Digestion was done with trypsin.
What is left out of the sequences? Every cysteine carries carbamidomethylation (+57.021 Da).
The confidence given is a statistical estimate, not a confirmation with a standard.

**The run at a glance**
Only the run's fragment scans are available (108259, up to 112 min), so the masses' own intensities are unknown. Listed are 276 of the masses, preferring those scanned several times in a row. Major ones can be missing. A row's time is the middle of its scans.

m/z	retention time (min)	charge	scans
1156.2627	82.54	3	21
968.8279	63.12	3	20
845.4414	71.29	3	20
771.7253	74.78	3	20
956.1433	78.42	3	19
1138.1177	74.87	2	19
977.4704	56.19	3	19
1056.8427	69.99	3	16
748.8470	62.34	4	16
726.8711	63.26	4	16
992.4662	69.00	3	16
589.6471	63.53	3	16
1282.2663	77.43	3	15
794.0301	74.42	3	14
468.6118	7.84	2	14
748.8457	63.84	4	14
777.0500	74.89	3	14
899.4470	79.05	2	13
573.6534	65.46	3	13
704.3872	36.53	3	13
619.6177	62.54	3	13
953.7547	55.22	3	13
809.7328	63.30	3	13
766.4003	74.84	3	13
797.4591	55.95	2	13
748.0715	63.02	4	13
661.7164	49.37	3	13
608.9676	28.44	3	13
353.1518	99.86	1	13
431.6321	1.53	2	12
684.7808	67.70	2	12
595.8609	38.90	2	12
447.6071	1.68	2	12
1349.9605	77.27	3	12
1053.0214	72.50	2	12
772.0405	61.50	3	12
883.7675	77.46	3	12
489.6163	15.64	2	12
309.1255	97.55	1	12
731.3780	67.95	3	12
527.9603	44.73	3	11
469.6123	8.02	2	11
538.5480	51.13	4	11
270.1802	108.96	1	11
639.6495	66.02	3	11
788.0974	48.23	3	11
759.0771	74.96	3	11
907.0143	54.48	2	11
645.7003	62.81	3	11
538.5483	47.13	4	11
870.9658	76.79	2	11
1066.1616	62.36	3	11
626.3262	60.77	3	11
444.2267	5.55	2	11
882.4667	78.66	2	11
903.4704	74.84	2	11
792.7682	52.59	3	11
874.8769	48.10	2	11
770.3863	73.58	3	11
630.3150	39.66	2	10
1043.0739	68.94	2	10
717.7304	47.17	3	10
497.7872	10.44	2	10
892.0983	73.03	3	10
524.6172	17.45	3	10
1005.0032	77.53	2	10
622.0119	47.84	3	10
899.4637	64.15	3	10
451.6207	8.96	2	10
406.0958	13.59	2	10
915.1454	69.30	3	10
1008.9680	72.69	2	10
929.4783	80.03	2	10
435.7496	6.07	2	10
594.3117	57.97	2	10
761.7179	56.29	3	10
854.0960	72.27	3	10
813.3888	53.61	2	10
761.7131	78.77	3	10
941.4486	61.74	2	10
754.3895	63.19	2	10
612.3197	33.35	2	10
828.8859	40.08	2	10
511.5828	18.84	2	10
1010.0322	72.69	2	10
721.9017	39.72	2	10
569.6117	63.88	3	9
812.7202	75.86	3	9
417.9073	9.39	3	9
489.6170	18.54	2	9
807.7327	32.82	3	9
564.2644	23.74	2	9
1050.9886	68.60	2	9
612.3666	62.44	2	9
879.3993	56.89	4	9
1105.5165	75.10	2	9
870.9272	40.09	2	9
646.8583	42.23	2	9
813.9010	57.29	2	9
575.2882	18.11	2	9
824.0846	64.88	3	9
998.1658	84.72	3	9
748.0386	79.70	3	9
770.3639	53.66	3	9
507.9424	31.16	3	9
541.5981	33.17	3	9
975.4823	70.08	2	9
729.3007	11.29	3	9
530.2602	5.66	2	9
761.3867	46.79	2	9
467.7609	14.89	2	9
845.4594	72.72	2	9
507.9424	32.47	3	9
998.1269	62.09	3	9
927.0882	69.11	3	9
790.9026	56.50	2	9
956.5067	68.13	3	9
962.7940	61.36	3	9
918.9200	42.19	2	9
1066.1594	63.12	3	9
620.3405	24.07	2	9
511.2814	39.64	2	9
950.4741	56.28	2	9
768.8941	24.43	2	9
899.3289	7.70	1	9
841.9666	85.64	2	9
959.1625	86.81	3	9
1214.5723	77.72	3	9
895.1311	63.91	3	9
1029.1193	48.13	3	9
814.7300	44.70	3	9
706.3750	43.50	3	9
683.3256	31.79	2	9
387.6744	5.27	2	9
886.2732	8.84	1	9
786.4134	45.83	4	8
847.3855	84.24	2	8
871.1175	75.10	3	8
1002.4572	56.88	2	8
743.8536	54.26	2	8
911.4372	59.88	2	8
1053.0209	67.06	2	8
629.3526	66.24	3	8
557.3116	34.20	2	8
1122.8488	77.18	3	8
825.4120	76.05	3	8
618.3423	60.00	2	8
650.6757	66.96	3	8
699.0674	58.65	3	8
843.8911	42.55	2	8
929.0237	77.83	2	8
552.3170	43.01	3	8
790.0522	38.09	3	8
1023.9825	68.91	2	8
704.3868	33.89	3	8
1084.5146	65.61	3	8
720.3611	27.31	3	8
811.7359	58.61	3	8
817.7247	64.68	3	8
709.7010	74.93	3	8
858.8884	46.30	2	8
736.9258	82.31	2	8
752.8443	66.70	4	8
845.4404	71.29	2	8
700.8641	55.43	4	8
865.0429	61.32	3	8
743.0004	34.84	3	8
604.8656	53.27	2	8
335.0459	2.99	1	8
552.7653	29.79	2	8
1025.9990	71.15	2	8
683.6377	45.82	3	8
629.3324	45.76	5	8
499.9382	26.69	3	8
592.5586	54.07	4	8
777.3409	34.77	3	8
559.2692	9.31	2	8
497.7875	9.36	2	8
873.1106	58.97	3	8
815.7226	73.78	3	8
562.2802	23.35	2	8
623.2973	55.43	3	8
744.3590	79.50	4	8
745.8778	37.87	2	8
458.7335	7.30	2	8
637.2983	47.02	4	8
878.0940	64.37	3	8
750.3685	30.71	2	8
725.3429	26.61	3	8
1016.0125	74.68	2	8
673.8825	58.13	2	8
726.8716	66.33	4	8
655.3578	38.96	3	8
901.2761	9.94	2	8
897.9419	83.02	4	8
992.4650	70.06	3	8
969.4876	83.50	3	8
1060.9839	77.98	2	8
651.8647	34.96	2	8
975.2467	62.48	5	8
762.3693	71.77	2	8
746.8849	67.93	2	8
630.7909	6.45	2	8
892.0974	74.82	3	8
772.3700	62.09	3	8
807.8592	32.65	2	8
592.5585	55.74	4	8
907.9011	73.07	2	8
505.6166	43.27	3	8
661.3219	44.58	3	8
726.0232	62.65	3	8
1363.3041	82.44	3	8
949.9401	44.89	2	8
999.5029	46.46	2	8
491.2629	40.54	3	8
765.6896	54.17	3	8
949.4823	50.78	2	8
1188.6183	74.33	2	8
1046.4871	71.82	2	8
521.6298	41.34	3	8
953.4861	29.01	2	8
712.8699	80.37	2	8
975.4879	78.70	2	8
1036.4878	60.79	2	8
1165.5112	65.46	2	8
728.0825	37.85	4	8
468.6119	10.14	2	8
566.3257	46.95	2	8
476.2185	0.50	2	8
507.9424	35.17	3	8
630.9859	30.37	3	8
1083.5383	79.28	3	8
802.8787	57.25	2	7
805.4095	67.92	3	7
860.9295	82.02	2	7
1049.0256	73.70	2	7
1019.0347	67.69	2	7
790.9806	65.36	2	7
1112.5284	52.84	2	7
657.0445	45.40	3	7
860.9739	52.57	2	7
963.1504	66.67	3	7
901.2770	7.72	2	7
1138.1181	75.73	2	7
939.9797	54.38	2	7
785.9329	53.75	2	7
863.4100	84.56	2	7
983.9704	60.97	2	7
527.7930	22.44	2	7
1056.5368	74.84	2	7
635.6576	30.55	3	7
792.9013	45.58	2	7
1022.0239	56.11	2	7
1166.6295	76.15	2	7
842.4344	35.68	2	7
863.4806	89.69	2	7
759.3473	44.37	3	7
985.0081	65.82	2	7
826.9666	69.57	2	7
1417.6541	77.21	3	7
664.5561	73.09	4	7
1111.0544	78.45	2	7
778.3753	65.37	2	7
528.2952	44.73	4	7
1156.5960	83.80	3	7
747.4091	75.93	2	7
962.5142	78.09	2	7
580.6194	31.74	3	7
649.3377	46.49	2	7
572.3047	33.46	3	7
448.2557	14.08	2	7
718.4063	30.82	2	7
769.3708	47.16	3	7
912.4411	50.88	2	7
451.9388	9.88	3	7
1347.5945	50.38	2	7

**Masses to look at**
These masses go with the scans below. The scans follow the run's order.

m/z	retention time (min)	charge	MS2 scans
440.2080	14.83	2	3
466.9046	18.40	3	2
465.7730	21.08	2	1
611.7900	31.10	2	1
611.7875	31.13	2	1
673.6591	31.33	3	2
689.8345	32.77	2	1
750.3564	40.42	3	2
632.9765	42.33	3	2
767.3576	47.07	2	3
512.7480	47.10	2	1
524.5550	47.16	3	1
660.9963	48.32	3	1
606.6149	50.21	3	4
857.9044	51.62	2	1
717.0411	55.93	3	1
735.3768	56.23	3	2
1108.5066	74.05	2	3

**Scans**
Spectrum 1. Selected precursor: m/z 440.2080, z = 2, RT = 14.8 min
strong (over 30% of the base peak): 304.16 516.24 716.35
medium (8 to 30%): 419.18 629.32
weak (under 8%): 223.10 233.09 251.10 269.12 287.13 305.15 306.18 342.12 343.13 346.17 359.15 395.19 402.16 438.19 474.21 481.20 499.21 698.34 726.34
Labelled peaks: y2 304.16 | y3 419.18 | y4 516.24 | y5 629.32 | y6 716.35 | b2 251.10 | y2-NH3 287.13 | y3-NH3 402.16 | y4-NH3 499.21 | y6-H2O 698.34 | b2-H2O 233.09 | b3-H2O 346.17 | a2 223.10
ID: YSIPDER 0.99

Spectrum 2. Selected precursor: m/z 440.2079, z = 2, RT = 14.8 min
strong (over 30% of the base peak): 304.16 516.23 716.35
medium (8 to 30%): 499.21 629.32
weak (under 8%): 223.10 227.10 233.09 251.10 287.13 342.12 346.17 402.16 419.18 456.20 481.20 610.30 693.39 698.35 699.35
The same precursor as scan 1 and at about the same time. Recurring here: that scan's b2, y2, y3, y4, y5 and y6.
Labelled peaks: y2 304.16 | y3 419.18 | y4 516.23 | y5 629.32 | y6 716.35 | b2 251.10 | y2-NH3 287.13 | y3-NH3 402.16 | y4-NH3 499.21 | y6-H2O 698.35 | b2-H2O 233.09 | b3-H2O 346.17 | a2 223.10 | int PDE 342.12
ID: YSIPDER 0.99

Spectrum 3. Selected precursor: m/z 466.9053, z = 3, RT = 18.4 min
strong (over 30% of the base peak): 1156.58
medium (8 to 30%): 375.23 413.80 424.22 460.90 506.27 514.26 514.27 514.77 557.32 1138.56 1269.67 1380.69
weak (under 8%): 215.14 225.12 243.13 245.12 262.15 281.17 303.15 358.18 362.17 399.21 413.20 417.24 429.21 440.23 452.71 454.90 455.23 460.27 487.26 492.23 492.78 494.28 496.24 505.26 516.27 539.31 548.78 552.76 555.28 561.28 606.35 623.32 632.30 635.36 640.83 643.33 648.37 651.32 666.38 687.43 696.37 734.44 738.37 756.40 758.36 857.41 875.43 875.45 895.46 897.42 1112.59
Labelled peaks: y2 262.15 | y3 375.23 | y4 506.27 | y5 643.33 | y6 758.36 | y8++ 514.27 | y9 1156.58 | y10 1269.67 | b2 243.13 | b6 756.40 | y7-NH3 897.42 | y8-H2O++ 505.26 | y9-H2O 1138.56 | b2-H2O 225.12 | b6-H2O 738.37 | b7-H2O 875.43 | a2 215.14 | precursor-H2O+++ 460.90 | int EIRD 514.26 | y8++ 13C 514.77
ID: EIEIRDHMISR 0.99

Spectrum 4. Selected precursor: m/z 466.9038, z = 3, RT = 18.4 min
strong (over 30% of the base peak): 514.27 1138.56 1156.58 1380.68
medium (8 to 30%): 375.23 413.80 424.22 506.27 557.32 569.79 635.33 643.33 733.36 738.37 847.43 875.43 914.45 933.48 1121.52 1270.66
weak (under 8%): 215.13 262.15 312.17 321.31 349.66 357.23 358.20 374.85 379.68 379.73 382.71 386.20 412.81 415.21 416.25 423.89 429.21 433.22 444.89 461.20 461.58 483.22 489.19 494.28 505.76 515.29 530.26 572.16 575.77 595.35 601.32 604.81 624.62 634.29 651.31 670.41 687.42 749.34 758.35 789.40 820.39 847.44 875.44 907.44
The same precursor as scan 3 and at about the same time. The peaks in common include scan 3's y2, y3, y4, y5, y6, y8++ and y9.
Labelled peaks: y2 262.15 | y3 375.23 | y4 506.27 | y5 643.33 | y6 758.35 | y6++ 379.68 | y7 914.45 | y8++ 514.27 | y9 1156.58 | y9+++ 386.20 | y10++ 635.33 | y10+++ 423.89 | y3-NH3 358.20 | y8-NH3++ 505.76 | y9-H2O 1138.56 | y9-H2O++ 569.79 | b6-H2O 738.37 | b7-H2O 875.44
ID: EIEIRDHMISR 0.99

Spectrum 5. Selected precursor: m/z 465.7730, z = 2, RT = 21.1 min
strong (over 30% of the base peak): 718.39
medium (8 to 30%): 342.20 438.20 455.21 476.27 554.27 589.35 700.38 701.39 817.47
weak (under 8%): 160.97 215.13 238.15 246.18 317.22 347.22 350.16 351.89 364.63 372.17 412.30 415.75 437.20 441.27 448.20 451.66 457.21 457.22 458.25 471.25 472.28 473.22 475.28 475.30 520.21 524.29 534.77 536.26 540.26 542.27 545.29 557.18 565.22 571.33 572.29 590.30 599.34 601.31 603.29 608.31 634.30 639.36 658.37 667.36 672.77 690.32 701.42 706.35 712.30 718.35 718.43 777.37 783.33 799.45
Labelled peaks: y2 246.18 | y3 347.22 | y4 476.27 | y5 589.35 | y6 718.39 | y7 817.47 | b3 342.20 | y4-H2O 458.25 | y5-H2O 571.33 | y6-H2O 700.38 | y7-H2O 799.45 | b6-H2O 667.36 | int EIE 372.17 | int EIET 473.22
ID: IVEIETVK 0.99

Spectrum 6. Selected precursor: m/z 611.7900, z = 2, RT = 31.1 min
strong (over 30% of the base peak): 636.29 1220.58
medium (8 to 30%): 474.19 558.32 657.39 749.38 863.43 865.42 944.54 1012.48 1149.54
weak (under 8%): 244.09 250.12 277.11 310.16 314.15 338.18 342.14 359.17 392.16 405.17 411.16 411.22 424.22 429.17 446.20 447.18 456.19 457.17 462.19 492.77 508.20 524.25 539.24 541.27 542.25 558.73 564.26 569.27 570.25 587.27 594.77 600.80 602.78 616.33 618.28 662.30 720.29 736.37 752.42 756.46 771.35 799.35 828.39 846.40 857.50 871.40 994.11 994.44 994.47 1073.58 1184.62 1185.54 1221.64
Labelled peaks: y3 424.22 | y4 539.24 | y5 636.29 | y6 749.38 | y7 863.43 | y8 994.47 | b4 474.19 | b5 587.27 | b7 799.35 | y5-H2O 618.28 | y7-NH3 846.40 | b3-H2O 342.14 | b4-H2O 456.19 | b4-NH3 457.17 | b5-H2O 569.27 | b5-NH3 570.25 | precursor-H2O++ 602.78 | int LMN 359.17
ID: DLMNIPDNYK 0.99

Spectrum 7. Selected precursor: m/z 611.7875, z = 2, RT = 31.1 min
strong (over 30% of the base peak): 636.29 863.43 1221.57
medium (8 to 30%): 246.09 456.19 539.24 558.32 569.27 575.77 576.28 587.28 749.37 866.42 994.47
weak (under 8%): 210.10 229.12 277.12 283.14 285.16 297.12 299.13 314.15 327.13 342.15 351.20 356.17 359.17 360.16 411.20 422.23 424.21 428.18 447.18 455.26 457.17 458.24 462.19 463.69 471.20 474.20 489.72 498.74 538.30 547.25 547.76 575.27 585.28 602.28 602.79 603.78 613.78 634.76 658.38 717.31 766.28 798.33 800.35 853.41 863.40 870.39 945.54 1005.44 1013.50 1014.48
The same precursor as scan 6 and at about the same time. Shared peaks include scan 6's b4, b5, y3, y4, y5, y6, y7 and y8.
Labelled peaks: y3 424.21 | y4 539.24 | y5 636.29 | y6 749.37 | y7 863.43 | y8 994.47 | b2 229.12 | b3 360.16 | b4 474.20 | b5 587.28 | b3-H2O 342.15 | b4-H2O 456.19 | b4-NH3 457.17 | b5-H2O 569.27 | precursor-H2O++ 602.79 | int PDN 327.13 | int LMN 359.17
ID: DLMNIPDNYK 0.99

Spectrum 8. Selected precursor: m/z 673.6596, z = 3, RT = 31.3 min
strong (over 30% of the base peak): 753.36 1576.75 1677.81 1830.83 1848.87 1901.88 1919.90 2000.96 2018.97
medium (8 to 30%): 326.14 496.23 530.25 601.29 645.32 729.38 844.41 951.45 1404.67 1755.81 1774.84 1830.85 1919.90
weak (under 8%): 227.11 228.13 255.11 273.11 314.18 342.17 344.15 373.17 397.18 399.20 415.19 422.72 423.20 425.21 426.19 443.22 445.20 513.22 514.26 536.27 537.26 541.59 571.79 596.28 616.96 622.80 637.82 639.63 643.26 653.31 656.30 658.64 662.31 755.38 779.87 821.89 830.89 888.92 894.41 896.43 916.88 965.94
Labelled peaks: y4 530.25 | y5 601.29 | y6 729.38 | y7 844.41 | y7++ 422.72 | y9++ 536.27 | y10++ 571.79 | y11++ 645.32 | y12 1404.67 | y13++ 753.36 | y14 1576.75 | y15 1677.81 | y16++ 896.43 | y17 1848.87 | y17+++ 616.96 | y18 1919.90 | b4 342.17 | b5 443.22 | b6 514.26 | y3-H2O 415.19 | y4-NH3 513.22 | y14-H2O++ 779.87 | y15-NH3++ 830.89 | y16-NH3 1774.84 | y17-H2O 1830.85 | y18-H2O 1901.88 | y18-H2O++ 951.45 | b5-H2O 425.21 | b5-NH3 426.19 | precursor 2018.97 | int GNT-H2O 255.11 | int GNT 273.11
ID: VAGNTATDFANIDKAPEER 0.99

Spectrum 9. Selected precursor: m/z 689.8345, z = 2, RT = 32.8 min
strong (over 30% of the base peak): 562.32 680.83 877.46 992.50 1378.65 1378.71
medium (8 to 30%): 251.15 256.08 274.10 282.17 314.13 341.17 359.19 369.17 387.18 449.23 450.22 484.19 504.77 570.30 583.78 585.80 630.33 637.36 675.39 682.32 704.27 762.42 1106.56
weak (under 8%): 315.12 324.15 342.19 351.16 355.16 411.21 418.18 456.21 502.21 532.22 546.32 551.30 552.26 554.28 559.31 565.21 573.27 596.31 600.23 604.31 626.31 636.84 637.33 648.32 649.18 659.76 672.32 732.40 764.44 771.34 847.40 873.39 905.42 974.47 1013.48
Labelled peaks: y4 449.23 | y5 562.32 | y6 675.39 | y7 762.42 | y8 877.46 | y9 992.50 | b3 274.10 | b4 387.18 | b5 502.21 | b7 704.27 | y9-H2O 974.47 | b4-H2O 369.17 | b5-H2O 484.19 | b10-H2O 1013.48 | precursor-H2O++ 680.83
ID: GDTIDDSLITNSK 0.99

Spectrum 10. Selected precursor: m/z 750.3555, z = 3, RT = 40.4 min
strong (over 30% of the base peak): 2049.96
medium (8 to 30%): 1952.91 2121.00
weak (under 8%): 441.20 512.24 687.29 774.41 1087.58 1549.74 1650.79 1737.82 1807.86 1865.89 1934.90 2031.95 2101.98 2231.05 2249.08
Labelled peaks: y6 774.41 | y9 1087.58 | y13 1549.74 | y14 1650.79 | y15 1737.82 | y17 1865.89 | y18 1952.91 | y19 2049.96 | y20 2121.00 | b6 441.20 | b7 512.24 | y18-H2O 1934.90 | y19-H2O 2031.95
ID: GAAPSGASTGEFEALELRDQDK 0.90

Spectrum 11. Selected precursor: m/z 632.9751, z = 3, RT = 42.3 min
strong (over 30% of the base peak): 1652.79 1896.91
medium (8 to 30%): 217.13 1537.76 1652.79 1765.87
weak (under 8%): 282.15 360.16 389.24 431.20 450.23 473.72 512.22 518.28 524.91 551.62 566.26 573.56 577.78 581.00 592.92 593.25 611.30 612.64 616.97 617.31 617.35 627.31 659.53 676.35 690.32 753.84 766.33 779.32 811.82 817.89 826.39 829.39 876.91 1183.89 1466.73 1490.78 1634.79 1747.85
Labelled peaks: y3 389.24 | y4 518.28 | y11++ 676.35 | y12 1466.73 | y13 1537.76 | y14 1652.79 | y15 1765.87 | b3 360.16 | b4 431.20 | b9++ 512.22 | b12++ 690.32 | y14-H2O++ 817.89 | y15-H2O 1747.85 | a2 217.13 | precursor 1896.91
ID: MIDADKYADKIDELEK 0.99

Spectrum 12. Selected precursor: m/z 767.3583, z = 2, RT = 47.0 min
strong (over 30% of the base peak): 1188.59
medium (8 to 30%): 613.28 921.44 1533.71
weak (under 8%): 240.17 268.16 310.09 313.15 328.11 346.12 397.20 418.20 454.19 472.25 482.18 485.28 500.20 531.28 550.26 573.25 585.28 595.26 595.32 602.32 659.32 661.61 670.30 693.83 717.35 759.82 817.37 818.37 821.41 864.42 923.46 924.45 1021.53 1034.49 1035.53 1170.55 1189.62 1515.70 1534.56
Labelled peaks: y3 418.20 | y4 531.28 | y5 602.32 | y6 717.35 | y7 864.42 | y8 921.44 | y11 1188.59 | y12++ 659.32 | b3 346.12 | b5 500.20 | b6 613.28 | b7 670.30 | b8 817.37 | y13-H2O++ 693.83 | b3-H2O 328.11 | b5-H2O 482.18 | b6-H2O 595.26 | a6 585.28 | precursor 1533.71 | int PGIGF 472.25 | b8 13C 818.37
ID: ESEPGIGFDALNER 0.99

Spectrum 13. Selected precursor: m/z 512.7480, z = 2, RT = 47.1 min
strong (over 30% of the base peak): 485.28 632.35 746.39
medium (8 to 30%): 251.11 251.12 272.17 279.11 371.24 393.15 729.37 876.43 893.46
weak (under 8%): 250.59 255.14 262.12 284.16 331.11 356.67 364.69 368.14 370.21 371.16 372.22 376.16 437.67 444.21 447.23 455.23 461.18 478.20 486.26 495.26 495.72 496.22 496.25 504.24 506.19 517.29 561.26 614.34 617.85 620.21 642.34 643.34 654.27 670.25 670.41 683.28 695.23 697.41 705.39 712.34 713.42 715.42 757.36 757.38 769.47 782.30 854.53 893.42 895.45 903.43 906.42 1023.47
Labelled peaks: y2 272.17 | y3 371.24 | y4 485.28 | y5 632.35 | y6 746.39 | y7 893.46 | y7++ 447.23 | b2 279.11 | b3 393.15 | b5 654.27 | y2-NH3 255.14 | y6-NH3 729.37 | y7-NH3 876.43 | a2 251.12 | precursor-NH3++ 504.24 | int FN 262.12
ID: MFNFNVPR 0.99

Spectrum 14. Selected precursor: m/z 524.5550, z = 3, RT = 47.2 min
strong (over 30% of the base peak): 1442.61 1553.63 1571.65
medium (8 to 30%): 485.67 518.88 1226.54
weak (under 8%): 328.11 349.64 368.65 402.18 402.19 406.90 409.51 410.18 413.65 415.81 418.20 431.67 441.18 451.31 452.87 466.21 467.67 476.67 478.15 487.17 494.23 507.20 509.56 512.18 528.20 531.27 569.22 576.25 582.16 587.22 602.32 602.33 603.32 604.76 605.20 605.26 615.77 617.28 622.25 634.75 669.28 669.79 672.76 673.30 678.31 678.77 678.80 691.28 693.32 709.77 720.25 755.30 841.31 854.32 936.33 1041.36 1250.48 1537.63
Relative to scan 12, this peptide measures about 37.94 Da heavier. The peaks in common include that scan's y3, y4 and y5. Shifted by that mass, divided by the ion's charge: that scan's y6 to 755.30, y11 to 1226.54, y12++ to 678.31.
Labelled peaks: y3 418.20 | y4 531.27 | y5 602.32 | y6 755.30 | y11 1226.54 | y11+++ 409.51 | y12++ 678.31 | y13 1442.61 | b10 1041.36 | y11-H2O++ 604.76 | y11-NH3++ 605.26 | y12-H2O++ 669.28 | y12-NH3++ 669.79 | b3-H2O 328.11 | b12-H2O 1250.48 | precursor-NH3+++ 518.88 | precursor 1571.65
ID: ESEPGIGFDALNER, carrying a calcium ion in place of two protons (+37.947 Da) at an undetermined site 0.90

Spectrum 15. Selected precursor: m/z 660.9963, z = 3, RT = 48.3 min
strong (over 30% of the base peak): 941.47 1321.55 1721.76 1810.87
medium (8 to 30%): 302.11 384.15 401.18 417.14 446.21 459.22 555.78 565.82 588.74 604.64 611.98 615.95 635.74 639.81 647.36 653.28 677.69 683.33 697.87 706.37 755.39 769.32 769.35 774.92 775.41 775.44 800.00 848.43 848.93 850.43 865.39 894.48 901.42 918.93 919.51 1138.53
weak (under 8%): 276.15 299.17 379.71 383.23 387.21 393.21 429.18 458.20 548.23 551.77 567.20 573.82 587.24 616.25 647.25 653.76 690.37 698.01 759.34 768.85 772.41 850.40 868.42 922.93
Labelled peaks: y2 276.15 | y6 775.41 | y10++ 573.82 | y11++ 647.36 | y12++ 697.87 | y13++ 755.39 | y14++ 848.43 | y15 1810.87 | y16++ 941.47 | b5 587.24 | y3-NH3 387.21 | int DWD 417.14 | y14++ 13C 848.93
ID: VADWDTFKATAEELKEK 0.99

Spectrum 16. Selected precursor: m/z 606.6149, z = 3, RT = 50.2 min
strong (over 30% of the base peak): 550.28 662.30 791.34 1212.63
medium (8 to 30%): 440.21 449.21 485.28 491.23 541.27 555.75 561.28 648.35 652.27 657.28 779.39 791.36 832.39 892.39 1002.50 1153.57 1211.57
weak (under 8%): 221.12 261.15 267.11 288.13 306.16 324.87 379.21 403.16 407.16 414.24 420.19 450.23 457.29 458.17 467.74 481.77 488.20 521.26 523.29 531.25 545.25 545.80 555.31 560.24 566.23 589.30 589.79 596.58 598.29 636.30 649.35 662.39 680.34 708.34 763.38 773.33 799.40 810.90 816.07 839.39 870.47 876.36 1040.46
Labelled peaks: y2 306.16 | y3 420.19 | y4 491.23 | y6 662.30 | y7 791.34 | y8 892.39 | b4 485.28 | b5 648.35 | b6 779.39 | y7-H2O 773.33 | b10-H2O++ 598.29 | a4 457.29 | int WVY 449.21
ID: AKWVYMFTEGNANMR 0.99

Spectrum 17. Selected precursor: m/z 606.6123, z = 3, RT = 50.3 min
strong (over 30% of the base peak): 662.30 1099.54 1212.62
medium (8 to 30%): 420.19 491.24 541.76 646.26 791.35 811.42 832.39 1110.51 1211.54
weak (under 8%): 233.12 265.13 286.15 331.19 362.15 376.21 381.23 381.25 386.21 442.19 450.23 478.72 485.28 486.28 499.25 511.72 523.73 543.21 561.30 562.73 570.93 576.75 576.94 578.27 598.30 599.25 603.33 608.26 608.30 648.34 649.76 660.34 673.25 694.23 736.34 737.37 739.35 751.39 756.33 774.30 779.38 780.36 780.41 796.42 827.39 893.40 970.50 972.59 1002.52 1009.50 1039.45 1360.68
Same precursor as scan 16 and at about the same time. The peaks in common include scan 16's b4, b5, b6, y4, y6 and y7.
Labelled peaks: y4 491.24 | y6 662.30 | y7 791.35 | y9 1039.45 | b4 485.28 | b5 648.34 | b6 779.38 | y9-NH3++ 511.72 | y10-H2O++ 576.75 | b8-H2O 1009.50 | a6 751.39
ID: AKWVYMFTEGNANMR 0.90

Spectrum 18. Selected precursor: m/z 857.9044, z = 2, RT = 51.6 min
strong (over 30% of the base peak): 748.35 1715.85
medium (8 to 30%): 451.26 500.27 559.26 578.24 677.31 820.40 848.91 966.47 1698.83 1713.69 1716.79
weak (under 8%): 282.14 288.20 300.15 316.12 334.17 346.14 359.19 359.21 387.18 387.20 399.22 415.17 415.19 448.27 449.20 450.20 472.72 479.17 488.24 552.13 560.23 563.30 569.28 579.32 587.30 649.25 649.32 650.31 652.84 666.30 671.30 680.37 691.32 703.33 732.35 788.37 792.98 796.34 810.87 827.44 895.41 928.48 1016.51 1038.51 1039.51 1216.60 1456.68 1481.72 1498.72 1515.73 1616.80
Labelled peaks: y4 448.27 | y5 563.30 | y8 820.40 | y10 1038.51 | y11++ 569.28 | y13++ 691.32 | b3 334.17 | b4 449.20 | b5 578.24 | b6 677.31 | b7 748.35 | b8 895.41 | b9 966.47 | y7-NH3 732.35 | b5-H2O 560.23 | a6 649.32 | precursor-H2O++ 848.91 | y10 13C 1039.51
ID: AYVDEVAFAADDTVTK 0.99

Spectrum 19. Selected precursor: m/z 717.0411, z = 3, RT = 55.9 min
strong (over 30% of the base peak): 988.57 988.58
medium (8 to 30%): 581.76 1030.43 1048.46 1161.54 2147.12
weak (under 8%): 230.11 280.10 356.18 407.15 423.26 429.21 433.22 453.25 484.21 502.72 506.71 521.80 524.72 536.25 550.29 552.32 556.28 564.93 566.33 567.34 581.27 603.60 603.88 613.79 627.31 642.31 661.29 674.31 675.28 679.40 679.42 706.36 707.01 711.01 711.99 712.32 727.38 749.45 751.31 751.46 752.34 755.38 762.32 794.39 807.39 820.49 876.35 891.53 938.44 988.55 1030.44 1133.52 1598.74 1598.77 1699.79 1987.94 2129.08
Labelled peaks: y3 423.26 | y7 820.49 | y8 891.53 | y9 988.58 | b9 1048.46 | b10 1161.54 | b10++ 581.27 | b15++ 807.39 | b9-H2O 1030.44 | int PAANV 453.25 | int PAANVL 566.33
ID: DYQKPEETGLPAANVLIYK 0.90

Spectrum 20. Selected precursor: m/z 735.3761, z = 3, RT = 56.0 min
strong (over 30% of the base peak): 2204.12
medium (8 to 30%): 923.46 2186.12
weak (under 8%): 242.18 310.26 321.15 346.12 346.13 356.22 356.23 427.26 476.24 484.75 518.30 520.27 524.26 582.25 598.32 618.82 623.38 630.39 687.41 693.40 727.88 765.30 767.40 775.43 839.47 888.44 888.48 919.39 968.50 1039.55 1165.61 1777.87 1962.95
Labelled peaks: y3 524.26 | y5 767.40 | y7 923.46 | y9 1165.61 | y10++ 618.82 | y15 1777.87 | y17 1962.95 | b2 242.18 | b3 356.23 | b4 427.26 | b6 623.38 | b8 839.47 | b9 968.50 | b9++ 484.75 | b10 1039.55 | b10++ 520.27 | b7-NH3 693.40 | b9-NH3++ 476.24 | precursor 2204.12 | int SEE 346.12
ID: KLNAPVSEEALEGVDKYWR 0.99

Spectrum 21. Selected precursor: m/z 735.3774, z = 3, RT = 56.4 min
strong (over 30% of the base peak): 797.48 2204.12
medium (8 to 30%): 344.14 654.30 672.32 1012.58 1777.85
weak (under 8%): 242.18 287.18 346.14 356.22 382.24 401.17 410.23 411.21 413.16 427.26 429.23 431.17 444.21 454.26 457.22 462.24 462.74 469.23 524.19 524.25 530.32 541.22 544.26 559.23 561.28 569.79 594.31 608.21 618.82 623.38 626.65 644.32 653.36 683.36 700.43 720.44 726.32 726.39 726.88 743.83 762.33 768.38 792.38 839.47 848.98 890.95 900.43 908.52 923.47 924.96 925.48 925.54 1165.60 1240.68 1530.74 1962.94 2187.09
The same precursor as scan 20 and at about the same time. Shared peaks include that scan's b4, b6, b8, y7, y9, y10++, y15 and y17.
Labelled peaks: y7 923.47 | y7++ 462.24 | y9 1165.60 | y10++ 618.82 | y15 1777.85 | y16++ 924.96 | y17 1962.94 | b2 242.18 | b3 356.22 | b4 427.26 | b6 623.38 | b8 839.47 | b4-NH3 410.23 | b15-NH3++ 768.38 | precursor 2204.12
ID: KLNAPVSEEALEGVDKYWR 0.90
Looks chimeric with: LDDISQPGIELIR (2+), giving b3 344.14 | b4 457.22 | y4 530.32 | b5 544.26 | b6 672.32 | y6 700.43 | y7 797.48 | y8 925.54 | y11 1240.68

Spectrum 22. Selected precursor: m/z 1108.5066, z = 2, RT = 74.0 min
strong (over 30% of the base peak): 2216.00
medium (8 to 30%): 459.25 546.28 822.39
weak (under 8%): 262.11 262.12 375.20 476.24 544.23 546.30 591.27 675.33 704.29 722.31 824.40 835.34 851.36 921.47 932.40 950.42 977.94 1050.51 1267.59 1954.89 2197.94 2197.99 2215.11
Labelled peaks: y4 459.25 | y5 546.28 | y6 675.33 | y7 822.39 | y8 921.47 | y9 1050.51 | y17 1954.89 | y17++ 977.94 | b2 262.12 | b3 375.20 | b4 476.24 | b5 591.27 | b6 722.31 | b7 851.36 | b8 950.42 | b8-H2O 932.40 | precursor 2216.00
ID: FNLTDMEVTDEVFESPQSK 0.99

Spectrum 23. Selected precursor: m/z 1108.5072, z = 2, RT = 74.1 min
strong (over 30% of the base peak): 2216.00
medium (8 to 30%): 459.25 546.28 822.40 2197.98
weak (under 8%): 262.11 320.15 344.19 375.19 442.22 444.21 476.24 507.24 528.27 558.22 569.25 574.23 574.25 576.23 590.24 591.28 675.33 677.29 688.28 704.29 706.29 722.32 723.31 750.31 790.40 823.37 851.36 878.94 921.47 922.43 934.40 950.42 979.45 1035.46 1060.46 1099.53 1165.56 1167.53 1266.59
The same precursor as scan 22 and at about the same time. Recurring here: that scan's b6, b7, b8, y4, y5, y6, y7 and y8.
Labelled peaks: y4 459.25 | y5 546.28 | y6 675.33 | y7 822.40 | y8 921.47 | y10 1165.56 | y11 1266.59 | b4 476.24 | b5 591.28 | b6 722.32 | b7 851.36 | b8 950.42 | y3-H2O 344.19 | y5-H2O 528.27 | b5-NH3 574.25 | b6-H2O 704.29 | a8 922.43 | precursor 2216.00
ID: FNLTDMEVTDEVFESPQSK 0.99

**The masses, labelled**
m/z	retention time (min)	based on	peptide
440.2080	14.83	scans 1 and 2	YSIPDER
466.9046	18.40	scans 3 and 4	EIEIRDHMISR
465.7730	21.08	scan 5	IVEIETVK
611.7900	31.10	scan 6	DLMNIPDNYK
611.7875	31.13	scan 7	DLMNIPDNYK
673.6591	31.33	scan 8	VAGNTATDFANIDKAPEER
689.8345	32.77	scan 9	GDTIDDSLITNSK
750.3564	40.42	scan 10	GAAPSGASTGEFEALELRDQDK
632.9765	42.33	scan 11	MIDADKYADKIDELEK
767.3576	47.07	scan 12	ESEPGIGFDALNER
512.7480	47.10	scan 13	MFNFNVPR
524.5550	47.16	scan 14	ESEPGIGFDALNER with a calcium ion in place of two protons (+37.947 Da) (unlocalised)
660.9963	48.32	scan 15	VADWDTFKATAEELKEK
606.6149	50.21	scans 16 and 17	AKWVYMFTEGNANMR
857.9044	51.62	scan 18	AYVDEVAFAADDTVTK
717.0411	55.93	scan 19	DYQKPEETGLPAANVLIYK
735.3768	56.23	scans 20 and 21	KLNAPVSEEALEGVDKYWR
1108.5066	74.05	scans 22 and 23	FNLTDMEVTDEVFESPQSK